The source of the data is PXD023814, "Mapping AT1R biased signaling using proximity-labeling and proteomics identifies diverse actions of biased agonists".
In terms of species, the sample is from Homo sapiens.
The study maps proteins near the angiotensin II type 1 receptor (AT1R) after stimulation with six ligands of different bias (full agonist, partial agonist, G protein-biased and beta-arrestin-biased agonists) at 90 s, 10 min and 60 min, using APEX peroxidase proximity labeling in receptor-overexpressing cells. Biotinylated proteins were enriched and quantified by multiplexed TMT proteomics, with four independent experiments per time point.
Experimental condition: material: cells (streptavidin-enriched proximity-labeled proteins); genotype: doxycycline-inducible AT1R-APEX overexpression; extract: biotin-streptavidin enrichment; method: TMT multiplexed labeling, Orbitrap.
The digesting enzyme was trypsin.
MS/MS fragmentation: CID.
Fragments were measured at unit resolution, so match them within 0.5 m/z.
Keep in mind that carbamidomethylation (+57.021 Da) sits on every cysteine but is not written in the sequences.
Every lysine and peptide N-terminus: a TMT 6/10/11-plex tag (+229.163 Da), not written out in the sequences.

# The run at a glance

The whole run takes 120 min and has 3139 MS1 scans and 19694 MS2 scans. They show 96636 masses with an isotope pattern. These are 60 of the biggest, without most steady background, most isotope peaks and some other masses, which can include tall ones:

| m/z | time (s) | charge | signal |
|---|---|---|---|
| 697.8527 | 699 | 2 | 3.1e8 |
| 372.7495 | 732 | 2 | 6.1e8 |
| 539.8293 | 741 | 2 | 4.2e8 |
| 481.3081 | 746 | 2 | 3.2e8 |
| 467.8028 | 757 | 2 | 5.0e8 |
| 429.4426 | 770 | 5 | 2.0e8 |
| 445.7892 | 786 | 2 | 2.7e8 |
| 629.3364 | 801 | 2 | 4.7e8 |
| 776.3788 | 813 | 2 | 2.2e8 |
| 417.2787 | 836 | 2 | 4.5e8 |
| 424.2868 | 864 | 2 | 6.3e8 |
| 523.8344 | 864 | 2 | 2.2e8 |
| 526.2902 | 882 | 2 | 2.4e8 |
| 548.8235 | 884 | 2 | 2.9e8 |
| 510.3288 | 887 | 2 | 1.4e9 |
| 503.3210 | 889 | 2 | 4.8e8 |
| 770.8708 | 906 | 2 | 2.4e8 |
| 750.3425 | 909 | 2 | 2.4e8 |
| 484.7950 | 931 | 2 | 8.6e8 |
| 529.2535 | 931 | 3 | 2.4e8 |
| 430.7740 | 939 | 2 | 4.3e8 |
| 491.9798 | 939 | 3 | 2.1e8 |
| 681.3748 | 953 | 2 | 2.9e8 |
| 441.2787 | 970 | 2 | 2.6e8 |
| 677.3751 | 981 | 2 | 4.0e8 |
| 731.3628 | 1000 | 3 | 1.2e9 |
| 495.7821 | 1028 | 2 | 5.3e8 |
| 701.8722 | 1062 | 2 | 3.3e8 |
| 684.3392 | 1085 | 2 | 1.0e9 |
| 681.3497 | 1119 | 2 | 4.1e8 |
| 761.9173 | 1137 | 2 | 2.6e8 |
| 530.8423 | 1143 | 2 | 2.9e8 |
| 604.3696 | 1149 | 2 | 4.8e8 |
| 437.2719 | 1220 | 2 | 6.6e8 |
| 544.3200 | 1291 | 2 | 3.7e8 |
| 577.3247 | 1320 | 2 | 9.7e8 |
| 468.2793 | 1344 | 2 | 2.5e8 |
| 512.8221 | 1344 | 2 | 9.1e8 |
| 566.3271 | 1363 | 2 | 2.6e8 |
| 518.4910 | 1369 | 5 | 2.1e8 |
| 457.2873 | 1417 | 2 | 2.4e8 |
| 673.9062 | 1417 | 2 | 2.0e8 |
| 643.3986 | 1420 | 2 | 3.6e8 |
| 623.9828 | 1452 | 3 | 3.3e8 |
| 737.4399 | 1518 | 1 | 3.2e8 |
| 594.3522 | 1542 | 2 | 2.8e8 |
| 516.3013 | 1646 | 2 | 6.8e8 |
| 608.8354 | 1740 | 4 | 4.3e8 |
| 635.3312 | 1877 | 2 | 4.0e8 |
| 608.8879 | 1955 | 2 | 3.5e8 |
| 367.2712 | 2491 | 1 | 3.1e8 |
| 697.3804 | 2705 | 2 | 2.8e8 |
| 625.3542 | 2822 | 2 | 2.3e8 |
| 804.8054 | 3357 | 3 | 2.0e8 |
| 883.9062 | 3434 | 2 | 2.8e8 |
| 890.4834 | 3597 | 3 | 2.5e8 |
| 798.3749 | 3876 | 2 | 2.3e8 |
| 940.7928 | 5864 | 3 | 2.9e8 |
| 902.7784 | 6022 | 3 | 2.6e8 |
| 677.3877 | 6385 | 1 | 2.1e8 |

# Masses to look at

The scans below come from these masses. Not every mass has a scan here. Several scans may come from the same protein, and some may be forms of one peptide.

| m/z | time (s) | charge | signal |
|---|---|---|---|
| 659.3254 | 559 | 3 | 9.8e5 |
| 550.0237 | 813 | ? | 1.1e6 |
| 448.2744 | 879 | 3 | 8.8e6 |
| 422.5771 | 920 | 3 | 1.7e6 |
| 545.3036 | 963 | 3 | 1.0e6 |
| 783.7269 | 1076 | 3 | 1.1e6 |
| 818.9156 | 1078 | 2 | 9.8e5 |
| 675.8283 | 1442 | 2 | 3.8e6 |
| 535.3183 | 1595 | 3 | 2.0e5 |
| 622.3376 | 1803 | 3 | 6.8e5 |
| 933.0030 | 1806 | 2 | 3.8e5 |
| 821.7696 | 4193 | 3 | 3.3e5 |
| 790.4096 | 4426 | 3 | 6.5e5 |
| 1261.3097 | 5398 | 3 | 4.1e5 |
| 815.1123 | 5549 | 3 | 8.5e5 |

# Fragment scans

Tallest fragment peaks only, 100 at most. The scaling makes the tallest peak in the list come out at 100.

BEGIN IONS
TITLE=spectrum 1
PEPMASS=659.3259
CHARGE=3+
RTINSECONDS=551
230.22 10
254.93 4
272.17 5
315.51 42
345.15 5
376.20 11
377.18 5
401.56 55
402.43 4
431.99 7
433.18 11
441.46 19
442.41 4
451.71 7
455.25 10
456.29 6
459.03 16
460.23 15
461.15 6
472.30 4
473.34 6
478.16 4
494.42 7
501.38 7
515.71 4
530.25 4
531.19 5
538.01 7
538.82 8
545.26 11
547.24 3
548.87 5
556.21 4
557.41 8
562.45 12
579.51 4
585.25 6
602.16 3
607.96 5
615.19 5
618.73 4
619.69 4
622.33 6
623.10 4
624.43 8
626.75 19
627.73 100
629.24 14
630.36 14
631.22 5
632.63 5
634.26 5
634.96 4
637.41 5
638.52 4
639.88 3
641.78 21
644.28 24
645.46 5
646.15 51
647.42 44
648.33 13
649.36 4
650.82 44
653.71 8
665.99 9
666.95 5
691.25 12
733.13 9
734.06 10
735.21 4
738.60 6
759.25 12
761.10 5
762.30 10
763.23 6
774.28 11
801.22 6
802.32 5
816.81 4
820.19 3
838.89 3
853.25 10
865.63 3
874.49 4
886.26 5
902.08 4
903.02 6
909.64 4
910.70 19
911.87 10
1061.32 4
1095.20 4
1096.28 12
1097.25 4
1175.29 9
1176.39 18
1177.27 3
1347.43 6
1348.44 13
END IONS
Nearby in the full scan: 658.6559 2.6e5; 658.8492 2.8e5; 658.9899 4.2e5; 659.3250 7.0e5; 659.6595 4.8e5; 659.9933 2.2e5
Fragment assignments:
y2	272.17
y3	629.24
y3²⁺	315.51
y5²⁺	401.56
y6²⁺	459.03
y9²⁺	622.33
y10²⁺	665.99
y12²⁺	759.25
b1	345.15
b3	531.19
b4	646.15
b5	733.13
b9	1175.29
b11	1347.43
b12²⁺	853.25
Putative IDs:
1. DDADSPTEDGDKPR | 0.99
Source protein: E3 ubiquitin-protein ligase MGRN1 (MGRN1, O60291)

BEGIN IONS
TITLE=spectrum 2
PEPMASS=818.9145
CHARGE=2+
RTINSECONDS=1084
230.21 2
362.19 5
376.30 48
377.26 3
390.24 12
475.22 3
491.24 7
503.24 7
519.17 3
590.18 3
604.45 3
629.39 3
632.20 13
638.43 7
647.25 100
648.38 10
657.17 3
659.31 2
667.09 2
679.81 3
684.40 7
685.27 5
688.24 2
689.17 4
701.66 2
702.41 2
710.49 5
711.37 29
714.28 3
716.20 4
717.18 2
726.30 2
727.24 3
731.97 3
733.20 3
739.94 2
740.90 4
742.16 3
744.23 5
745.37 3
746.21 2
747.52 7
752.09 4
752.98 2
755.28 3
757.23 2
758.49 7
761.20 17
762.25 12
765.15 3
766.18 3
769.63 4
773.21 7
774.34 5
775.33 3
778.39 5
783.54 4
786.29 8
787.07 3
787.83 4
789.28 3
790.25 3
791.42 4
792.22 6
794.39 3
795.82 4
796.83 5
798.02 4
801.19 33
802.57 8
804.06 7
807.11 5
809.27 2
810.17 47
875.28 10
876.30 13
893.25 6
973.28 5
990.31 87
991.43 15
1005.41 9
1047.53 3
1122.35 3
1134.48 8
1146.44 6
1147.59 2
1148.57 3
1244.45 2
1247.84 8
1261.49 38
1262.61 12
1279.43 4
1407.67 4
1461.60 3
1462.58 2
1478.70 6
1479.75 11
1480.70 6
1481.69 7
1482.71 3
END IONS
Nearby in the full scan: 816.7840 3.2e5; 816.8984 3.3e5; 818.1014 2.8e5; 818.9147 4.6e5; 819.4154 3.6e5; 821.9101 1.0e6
Fragment assignments:
y1	376.30
y2	491.24
y3	590.18
y4	647.25
y6	876.30
y7	1005.41
y8	1134.48
b1	390.24
b3	632.20
b4	761.20
b5	875.28
b6	990.31
b8	1146.44
b9	1261.49
b6-NH3	973.28
b9-NH3	1244.45
a1	362.19
a2	475.22
a4	733.20
parent-H2O²⁺	810.17
y1 M+1	377.26
y4 M+1	648.38
b6 M+1	991.43
b8 M+1	1147.59
b9 M+1	1262.61
Putative IDs:
1. CLEENN(deam)GVDK | 0.99
Source protein: Excitatory amino acid transporter 1 (SLC1A3, P43003) (or a close relative)

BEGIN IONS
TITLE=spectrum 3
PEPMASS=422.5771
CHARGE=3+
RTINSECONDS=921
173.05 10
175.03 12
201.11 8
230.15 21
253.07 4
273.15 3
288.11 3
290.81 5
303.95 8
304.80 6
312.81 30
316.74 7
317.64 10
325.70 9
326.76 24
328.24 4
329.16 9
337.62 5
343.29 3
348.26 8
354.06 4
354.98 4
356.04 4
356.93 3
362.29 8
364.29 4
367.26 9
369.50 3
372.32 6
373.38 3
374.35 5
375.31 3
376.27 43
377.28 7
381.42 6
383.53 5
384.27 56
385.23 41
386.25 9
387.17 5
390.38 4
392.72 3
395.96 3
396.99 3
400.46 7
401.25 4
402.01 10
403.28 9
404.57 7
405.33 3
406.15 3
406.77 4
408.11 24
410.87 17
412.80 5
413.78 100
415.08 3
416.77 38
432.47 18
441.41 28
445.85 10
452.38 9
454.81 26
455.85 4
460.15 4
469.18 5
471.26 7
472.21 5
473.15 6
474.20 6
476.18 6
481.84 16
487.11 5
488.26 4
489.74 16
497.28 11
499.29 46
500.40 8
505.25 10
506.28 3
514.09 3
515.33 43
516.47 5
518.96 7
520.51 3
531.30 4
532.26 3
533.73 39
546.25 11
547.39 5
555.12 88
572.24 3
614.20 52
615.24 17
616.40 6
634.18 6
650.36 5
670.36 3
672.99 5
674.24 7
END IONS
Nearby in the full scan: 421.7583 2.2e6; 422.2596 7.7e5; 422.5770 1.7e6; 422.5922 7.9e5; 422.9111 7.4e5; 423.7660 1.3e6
Fragment assignments:
y1	175.03
y3	385.23
y4	499.29
y5	614.20
y6²⁺	376.27
b1	343.29
b3	515.33
b4²⁺	326.76
b5²⁺	384.27
b6²⁺	441.41
b7²⁺	489.74
b8²⁺	546.25
b3-H2O	497.28
b4-H2O²⁺	317.64
y3-H2O or y6-H2O²⁺	367.26
parent-H2O³⁺	416.77
y4 M+1	500.40
b3 M+1	516.47
y5 M+1	615.24
Putative IDs:
1. LATHDNPLR | 0.99
Source protein: Sarcoplasmic/endoplasmic reticulum calcium ATPase 2 (ATP2A2, P16615)

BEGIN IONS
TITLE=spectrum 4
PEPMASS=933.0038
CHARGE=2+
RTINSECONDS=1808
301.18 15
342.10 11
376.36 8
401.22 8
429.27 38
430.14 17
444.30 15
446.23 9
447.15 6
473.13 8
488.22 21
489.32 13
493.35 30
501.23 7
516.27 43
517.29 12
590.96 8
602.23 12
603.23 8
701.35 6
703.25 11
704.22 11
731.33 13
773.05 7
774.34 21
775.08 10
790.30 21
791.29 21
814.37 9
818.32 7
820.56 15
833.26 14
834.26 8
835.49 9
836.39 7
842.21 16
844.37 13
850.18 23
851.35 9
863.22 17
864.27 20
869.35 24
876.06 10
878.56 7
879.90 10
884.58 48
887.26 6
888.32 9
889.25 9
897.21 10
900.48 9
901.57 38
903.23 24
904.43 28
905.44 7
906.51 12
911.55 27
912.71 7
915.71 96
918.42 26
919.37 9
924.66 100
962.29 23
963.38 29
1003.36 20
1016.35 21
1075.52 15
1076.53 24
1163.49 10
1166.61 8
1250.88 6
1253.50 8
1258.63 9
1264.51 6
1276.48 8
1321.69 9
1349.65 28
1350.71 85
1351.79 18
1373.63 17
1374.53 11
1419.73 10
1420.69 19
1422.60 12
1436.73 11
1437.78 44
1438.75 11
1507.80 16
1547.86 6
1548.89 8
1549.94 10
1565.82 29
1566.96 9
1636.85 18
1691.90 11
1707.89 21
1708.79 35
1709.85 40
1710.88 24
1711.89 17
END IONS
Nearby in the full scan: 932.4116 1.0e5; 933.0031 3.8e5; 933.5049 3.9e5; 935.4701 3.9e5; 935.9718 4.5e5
Fragment assignments:
y4	446.23
y6	602.23
y7	703.25
y8	790.30
y9	903.23
y13	1349.65
y14	1436.73
b1	301.18
b2	429.27
b3	516.27
b6	863.22
b7	962.29
b8	1075.52
b12	1419.73
y3-NH3	342.10
y15-NH3	1547.86
a2	401.22
a3	488.22
a6	835.49
b3 M+1	517.29
Putative IDs:
1. AQSPSYVISTGVSPSR | 0.99
Source protein: Plakophilin-4 (PKP4, Q99569)

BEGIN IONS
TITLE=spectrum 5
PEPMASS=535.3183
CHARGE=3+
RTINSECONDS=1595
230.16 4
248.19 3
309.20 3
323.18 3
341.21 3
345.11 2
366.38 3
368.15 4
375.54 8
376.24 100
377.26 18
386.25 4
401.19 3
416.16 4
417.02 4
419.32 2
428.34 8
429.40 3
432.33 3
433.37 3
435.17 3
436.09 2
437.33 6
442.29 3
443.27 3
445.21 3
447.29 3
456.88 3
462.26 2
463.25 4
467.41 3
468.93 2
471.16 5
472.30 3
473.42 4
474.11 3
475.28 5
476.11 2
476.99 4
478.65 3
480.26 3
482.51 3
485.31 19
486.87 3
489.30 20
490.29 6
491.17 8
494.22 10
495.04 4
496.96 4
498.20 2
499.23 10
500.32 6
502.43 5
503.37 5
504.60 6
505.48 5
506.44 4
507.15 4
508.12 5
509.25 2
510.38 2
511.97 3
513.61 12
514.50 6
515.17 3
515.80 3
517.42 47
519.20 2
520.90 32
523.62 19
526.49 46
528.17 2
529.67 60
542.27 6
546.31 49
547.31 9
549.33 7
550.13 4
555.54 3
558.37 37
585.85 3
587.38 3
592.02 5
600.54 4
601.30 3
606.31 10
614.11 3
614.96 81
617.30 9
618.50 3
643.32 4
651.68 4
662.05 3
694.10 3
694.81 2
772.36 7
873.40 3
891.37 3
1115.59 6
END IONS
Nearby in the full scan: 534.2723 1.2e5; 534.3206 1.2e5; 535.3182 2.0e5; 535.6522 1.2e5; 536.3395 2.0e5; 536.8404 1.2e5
Fragment assignments:
y1	376.24
y2	489.30
y3	546.31
y4	617.30
b3	542.27
b4	643.32
b5	772.36
b6	873.40
b7²⁺	494.22
b9	1115.59
b9²⁺	558.37
b10²⁺	614.96
b7-H2O²⁺	485.31
b8-H2O²⁺	520.90
a2	401.19
b10-H2O²⁺ or b10-NH3²⁺	606.31
y1 M+1	377.26
y2 M+1	490.29
y3 M+1	547.31
Putative IDs:
1. AQLTETNAGIK | 0.99
Source protein: Phospholipid-transporting ATPase IF (ATP11B, Q9Y2G3)

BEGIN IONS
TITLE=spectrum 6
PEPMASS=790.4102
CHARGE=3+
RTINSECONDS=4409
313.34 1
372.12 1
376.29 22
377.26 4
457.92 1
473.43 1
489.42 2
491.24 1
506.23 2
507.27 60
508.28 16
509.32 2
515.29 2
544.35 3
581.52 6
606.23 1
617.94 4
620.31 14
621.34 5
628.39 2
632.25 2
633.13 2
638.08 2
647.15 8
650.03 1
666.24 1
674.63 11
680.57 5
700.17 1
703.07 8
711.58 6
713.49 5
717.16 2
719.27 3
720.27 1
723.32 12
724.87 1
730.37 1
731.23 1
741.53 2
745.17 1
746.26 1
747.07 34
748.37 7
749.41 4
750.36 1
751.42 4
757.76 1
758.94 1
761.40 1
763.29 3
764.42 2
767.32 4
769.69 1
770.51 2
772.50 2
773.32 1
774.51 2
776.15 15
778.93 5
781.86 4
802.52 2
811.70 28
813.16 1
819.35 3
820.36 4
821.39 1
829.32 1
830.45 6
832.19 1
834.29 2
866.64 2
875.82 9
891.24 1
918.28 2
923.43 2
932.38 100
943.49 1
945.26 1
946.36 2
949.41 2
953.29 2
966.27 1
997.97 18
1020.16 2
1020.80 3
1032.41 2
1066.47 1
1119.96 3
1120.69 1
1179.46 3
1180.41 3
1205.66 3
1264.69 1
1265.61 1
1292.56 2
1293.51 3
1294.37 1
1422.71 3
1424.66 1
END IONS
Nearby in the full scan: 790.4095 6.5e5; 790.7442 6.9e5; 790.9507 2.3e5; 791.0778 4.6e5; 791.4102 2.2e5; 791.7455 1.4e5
Fragment assignments:
y1	376.29
y2	507.27
y3	620.31
y4	748.37
y5	819.35
b5	719.27
b8	1032.41
b9	1179.46
b10	1292.56
b10²⁺	647.15
b11²⁺	711.58
b12²⁺	776.15
b13²⁺	811.70
b14²⁺	875.82
b15²⁺	932.38
b16²⁺	997.97
y1 M+1	377.26
y2 M+1	508.28
y3 M+1	621.34
b5 M+1	720.27
y4 M+1	749.41
Putative IDs:
1. PGTM(ox)SPESFLEEAQIMK | 0.95
Source protein: Tyrosine-protein kinase Fyn (FYN, P06241)

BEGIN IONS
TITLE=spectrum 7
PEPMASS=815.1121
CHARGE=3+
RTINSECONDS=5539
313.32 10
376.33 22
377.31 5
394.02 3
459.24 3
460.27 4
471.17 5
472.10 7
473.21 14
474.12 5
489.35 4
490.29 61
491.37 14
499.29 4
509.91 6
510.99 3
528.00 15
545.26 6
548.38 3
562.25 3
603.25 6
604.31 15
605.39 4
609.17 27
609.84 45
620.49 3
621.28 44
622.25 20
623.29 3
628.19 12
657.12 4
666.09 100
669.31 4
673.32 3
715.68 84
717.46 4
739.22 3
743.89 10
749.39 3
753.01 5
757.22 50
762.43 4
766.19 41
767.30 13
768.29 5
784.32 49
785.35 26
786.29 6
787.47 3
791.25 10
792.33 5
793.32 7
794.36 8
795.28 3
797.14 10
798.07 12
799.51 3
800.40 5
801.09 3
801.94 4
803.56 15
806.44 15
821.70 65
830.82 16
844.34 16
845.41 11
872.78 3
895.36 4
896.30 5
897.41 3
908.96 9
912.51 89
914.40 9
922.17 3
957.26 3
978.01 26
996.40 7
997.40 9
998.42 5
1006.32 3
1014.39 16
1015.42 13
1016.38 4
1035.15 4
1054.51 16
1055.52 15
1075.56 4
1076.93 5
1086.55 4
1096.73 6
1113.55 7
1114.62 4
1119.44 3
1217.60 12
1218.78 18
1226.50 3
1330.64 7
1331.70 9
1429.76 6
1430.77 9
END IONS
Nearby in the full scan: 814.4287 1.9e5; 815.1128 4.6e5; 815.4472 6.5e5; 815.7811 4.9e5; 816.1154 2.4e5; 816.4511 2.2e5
Fragment assignments:
y1	376.33
y2	490.29
y3	621.28
y4	784.32
y6	1014.39
y7	1113.55
y8	1226.50
y11²⁺	800.40
b3	499.29
b6	844.34
b8	1054.51
b8²⁺	528.00
b9	1217.60
b9²⁺	609.17
b10	1330.64
b10²⁺	666.09
b11	1429.76
b11²⁺	715.68
b12²⁺	766.19
b13²⁺	830.82
y2-NH3	473.21
y3-H2O	603.25
y3-NH3	604.31
y5-H2O	895.36
y6-H2O	996.40
y6-NH3	997.40
b13-H2O²⁺	821.70
y1 M+1	377.31
y2-NH3 M+1	474.12
y2 M+1	491.37
y3-NH3 M+1	605.39
y3 M+1	622.25
y4 M+1	785.35
b6 M+1	845.41
y6-NH3 M+1	998.42
y6 M+1	1015.42
y7 M+1	1114.62
Putative IDs:
1. AVVSEEPIYIVTEYMNK | 0.99
Source protein: Tyrosine-protein kinase Fyn (FYN, P06241)

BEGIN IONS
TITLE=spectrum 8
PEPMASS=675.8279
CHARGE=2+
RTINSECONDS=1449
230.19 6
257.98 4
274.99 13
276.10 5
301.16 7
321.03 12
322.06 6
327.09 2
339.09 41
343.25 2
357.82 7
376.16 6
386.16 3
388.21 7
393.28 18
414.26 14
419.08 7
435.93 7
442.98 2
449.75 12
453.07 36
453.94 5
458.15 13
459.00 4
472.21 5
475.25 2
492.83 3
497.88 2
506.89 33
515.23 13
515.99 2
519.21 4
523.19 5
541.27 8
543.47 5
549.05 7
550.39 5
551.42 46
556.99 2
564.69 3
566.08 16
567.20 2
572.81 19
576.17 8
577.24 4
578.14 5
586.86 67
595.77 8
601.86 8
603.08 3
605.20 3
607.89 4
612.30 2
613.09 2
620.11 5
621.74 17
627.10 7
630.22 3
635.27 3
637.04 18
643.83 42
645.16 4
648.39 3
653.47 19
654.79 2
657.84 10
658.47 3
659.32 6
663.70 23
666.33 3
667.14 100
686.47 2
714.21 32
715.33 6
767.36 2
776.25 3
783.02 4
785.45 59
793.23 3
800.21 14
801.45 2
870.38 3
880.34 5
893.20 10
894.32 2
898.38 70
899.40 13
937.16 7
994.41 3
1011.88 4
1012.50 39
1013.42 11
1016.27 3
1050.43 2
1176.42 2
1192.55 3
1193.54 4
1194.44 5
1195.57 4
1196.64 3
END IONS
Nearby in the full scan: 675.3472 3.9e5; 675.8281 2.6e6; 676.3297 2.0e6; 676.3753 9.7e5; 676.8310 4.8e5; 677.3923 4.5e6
Fragment assignments:
y2	339.09
y3	453.07
y4	566.08
y5	637.04
y6	800.21
y8	1050.43
b1	301.16
b2	414.26
b3	551.42
b4	714.21
b5	785.45
b5²⁺	393.28
b6	898.38
b6²⁺	449.75
b7	1012.50
b7²⁺	506.89
b8²⁺	586.86
y2-H2O	321.03
y5-NH3	620.11
b5-H2O	767.36
b7-H2O	994.41
a2	386.16
a3	523.19
parent-H2O²⁺	667.14
y3 M+1	453.94
y4 M+1	567.20
b4 M+1	715.33
b6 M+1	899.40
b7 M+1	1013.42
Putative IDs:
1. AIHYALNCC | 0.99
Source protein: CD9 antigen (CD9, P21926)

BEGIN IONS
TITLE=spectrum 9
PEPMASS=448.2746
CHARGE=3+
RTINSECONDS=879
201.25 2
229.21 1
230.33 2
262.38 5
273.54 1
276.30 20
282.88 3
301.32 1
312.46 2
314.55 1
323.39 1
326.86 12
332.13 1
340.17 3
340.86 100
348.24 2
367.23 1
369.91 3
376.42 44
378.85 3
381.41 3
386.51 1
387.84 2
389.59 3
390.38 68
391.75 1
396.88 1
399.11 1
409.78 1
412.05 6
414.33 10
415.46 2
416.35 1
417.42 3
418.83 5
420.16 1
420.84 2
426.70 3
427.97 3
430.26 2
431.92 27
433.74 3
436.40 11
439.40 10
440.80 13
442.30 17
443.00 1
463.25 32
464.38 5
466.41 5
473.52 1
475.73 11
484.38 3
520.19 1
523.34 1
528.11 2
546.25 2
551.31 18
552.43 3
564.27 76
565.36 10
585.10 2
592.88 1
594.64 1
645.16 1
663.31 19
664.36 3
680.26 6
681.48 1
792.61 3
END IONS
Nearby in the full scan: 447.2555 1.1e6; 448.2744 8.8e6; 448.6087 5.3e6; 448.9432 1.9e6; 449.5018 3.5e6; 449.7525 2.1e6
Fragment assignments:
y1	376.42
y2	463.25
y3	564.27
y4	663.31
y5	792.61
b2	414.33
b3	551.31
b3²⁺	276.30
b4	680.26
b4²⁺	340.86
b5²⁺	390.38
b6²⁺	440.80
b7²⁺	484.38
y3-H2O	546.25
b6-H2O²⁺	431.92
b7-H2O²⁺ or b7-NH3²⁺	475.73
parent-H2O³⁺	442.30
b2 M+1	415.46
y2 M+1	464.38
b3 M+1	552.43
y3 M+1	565.36
y4 M+1	664.36
Putative IDs:
1. ALHEVTSK | 0.99
Source protein: Plakophilin-4 (PKP4, Q99569)

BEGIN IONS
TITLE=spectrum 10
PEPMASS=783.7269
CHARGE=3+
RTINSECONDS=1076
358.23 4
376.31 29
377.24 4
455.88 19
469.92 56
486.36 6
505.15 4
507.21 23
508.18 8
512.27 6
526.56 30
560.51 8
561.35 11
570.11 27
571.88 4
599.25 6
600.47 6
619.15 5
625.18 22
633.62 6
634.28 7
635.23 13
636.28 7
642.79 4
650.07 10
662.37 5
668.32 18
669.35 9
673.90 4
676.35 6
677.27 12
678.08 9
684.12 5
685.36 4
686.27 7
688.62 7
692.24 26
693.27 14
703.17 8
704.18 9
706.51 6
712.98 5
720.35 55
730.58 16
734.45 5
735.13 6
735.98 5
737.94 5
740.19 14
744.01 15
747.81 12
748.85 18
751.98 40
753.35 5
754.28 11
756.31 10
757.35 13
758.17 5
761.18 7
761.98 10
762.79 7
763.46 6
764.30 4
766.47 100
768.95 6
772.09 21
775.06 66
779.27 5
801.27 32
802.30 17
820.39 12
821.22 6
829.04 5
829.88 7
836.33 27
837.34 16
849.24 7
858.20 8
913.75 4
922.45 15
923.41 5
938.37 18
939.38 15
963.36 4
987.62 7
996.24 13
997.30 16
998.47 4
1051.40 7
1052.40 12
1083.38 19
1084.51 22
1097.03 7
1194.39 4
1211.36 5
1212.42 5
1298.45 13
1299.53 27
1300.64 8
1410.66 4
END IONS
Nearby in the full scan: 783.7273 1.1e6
Fragment assignments:
y1	376.31
y2	507.21
y3	635.23
y4	692.24
y5	779.27
y6	836.33
y8	1083.38
y10	1298.45
y10²⁺	650.07
y12²⁺	775.06
b3	599.25
b4	686.27
b5	801.27
b6	938.37
b6²⁺	469.92
b7	1051.40
b7²⁺	526.56
b8²⁺	570.11
b10²⁺	677.27
b11²⁺	757.35
b14²⁺	858.20
b13-H2O²⁺	820.39
b4-H2O or b10-H2O²⁺	668.32
y7 or y16²⁺	996.24
y1 M+1	377.24
y2 M+1	508.18
y3 M+1	636.28
y4 M+1	693.27
b5 M+1	802.30
y6 M+1	837.34
Putative IDs:
1. QQISDHISQSCGSGQMK | 0.99
Source protein: Interleukin-6 receptor subunit beta (IL6ST, P40189)

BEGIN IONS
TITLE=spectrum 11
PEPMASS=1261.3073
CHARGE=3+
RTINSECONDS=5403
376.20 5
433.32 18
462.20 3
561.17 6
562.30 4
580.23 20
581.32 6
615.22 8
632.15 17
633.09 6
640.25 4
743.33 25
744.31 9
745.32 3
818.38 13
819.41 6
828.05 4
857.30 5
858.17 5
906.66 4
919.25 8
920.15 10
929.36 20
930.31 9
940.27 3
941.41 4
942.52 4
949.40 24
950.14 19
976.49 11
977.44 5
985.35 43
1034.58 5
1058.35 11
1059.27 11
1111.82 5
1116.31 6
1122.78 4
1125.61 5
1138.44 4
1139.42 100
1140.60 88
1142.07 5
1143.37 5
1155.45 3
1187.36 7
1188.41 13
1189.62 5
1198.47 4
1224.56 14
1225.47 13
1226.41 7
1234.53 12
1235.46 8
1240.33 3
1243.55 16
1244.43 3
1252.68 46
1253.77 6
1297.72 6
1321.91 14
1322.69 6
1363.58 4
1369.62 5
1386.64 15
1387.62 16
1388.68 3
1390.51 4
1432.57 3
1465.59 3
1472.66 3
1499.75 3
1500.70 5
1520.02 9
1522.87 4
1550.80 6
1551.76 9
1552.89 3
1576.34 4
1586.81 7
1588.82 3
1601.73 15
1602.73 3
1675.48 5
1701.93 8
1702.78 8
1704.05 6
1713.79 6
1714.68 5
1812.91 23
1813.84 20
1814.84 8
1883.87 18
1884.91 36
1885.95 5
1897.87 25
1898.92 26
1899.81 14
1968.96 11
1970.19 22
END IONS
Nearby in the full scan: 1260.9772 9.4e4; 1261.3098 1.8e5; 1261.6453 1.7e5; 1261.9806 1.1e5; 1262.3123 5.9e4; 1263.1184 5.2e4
Fragment assignments:
y1	376.20
y2	433.32
y3	580.23
y4	743.33
y5	929.36
y6	1058.35
y9	1386.64
y10	1499.75
y11	1586.81
y12	1701.93
y14	1897.87
y14²⁺	949.40
y15	1968.96
y15²⁺	985.35
y16²⁺	1034.58
y21²⁺	1321.91
b4	632.15
b6	818.38
b7	919.25
b8	976.49
b9	1139.42
b10	1252.68
b13	1550.80
b14	1713.79
b15	1812.91
b16	1883.87
b16²⁺	942.52
b23²⁺	1297.72
b26²⁺	1520.02
b27²⁺	1601.73
y9-NH3	1369.62
b10-H2O	1234.53
a10	1224.56
y3 M+1	581.32
b4 M+1	633.09
y4 M+1	744.31
b6 M+1	819.41
y5 M+1	930.31
b8 M+1	977.44
b9 M+1	1140.60
b10-H2O M+1	1235.46
b10 M+1	1253.77
y9 M+1	1387.62
y12 M+1	1702.78
b14 M+1	1714.68
b15 M+1	1813.84
y14 M+1	1898.92
Putative IDs:
1. SLTTGETGYIPSNYVAPVDSIQAEEWYFGK with an M+1 precursor | 0.70
2. SLTTGETGYIPSN(deam)YVAPVDSIQAEEWYFGK | 0.10
A deamidated peptide is hard to tell from a heavier isotope of the unmodified one.
Source protein: Tyrosine-protein kinase Fyn (FYN, P06241)

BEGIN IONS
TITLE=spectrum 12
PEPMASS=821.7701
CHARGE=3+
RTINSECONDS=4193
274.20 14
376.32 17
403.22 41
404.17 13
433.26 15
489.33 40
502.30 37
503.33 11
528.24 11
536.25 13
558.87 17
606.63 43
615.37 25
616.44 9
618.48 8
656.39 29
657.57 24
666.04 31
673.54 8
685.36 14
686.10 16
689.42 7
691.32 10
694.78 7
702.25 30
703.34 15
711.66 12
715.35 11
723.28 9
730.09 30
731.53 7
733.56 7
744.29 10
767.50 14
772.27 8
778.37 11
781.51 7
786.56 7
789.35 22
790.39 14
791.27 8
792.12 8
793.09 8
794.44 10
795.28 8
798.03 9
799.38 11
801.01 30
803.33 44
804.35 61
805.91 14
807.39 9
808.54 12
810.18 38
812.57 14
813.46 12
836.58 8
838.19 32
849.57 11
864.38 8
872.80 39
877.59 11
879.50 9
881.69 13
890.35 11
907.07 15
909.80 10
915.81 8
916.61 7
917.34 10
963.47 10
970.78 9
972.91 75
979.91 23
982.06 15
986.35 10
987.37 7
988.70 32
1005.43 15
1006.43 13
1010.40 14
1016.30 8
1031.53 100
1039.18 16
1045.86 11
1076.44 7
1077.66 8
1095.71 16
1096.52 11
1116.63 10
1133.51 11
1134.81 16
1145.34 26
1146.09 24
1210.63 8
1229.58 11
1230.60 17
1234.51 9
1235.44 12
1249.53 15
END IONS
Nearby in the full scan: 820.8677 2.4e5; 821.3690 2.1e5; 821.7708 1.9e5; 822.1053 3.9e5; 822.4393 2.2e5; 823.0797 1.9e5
Fragment assignments:
y2	274.20
y3	403.22
y4	502.30
y5	615.37
y7	789.35
y8	890.35
y9	1005.43
y10	1076.44
y11	1133.51
b3	528.24
b4	656.39
b5	803.33
b8	1116.63
b9	1229.58
b10²⁺	666.04
b12²⁺	730.09
b14²⁺	838.19
b15²⁺	881.69
b18²⁺	1031.53
b19²⁺	1095.71
b20²⁺	1145.34
b5-NH3	786.56
y6-NH3 or b11-H2O²⁺	685.36
y3 M+1	404.17
y4 M+1	503.33
y5 M+1	616.44
y7 M+1	790.39
Putative IDs:
1. NLAQFPDTITGADTSSLVEVR | 0.99
Source protein: Ephrin type-A receptor 4 (EPHA4, P54764)

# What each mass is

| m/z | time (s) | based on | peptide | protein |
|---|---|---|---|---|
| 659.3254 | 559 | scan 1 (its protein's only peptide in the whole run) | DDADSPTEDGDKPR | MGRN1 (rests on one peptide) |
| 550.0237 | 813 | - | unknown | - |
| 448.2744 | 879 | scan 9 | ALHEVTSK | PKP4 |
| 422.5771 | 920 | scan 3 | LATHDNPLR | ATP2A2 |
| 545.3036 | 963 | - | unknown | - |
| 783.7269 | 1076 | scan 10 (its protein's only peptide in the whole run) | QQISDHISQSCGSGQMK | IL6ST (rests on one peptide) |
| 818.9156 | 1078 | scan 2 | CLEENN(deam)GVDK | SLC1A3 (or a close relative) |
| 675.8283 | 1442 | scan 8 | AIHYALNCC | CD9 |
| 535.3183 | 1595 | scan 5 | AQLTETNAGIK | ATP11B |
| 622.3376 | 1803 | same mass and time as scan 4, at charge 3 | AQSPSYVISTGVSPSR | PKP4 |
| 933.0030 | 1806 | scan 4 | AQSPSYVISTGVSPSR | PKP4 |
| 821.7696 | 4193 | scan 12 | NLAQFPDTITGADTSSLVEVR | EPHA4 |
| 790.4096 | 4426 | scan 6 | PGTM(ox)SPESFLEEAQIMK | FYN |
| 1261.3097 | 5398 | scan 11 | SLTTGETGYIPSNYVAPVDSIQAEEWYFGK with an M+1 precursor (uncertain) | FYN |
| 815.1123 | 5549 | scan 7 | AVVSEEPIYIVTEYMNK | FYN |

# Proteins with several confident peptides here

- Scans 4 and 9: 2 peptides of Plakophilin-4 (PKP4, Q99569). These scans cover residues 219-234 and 941-948 of its 1192 residues.
- Scans 6, 7 and 11: 3 peptides of Tyrosine-protein kinase Fyn (FYN, P06241). These scans cover residues 124-153, 303-319 and 331-347 of its 537 residues.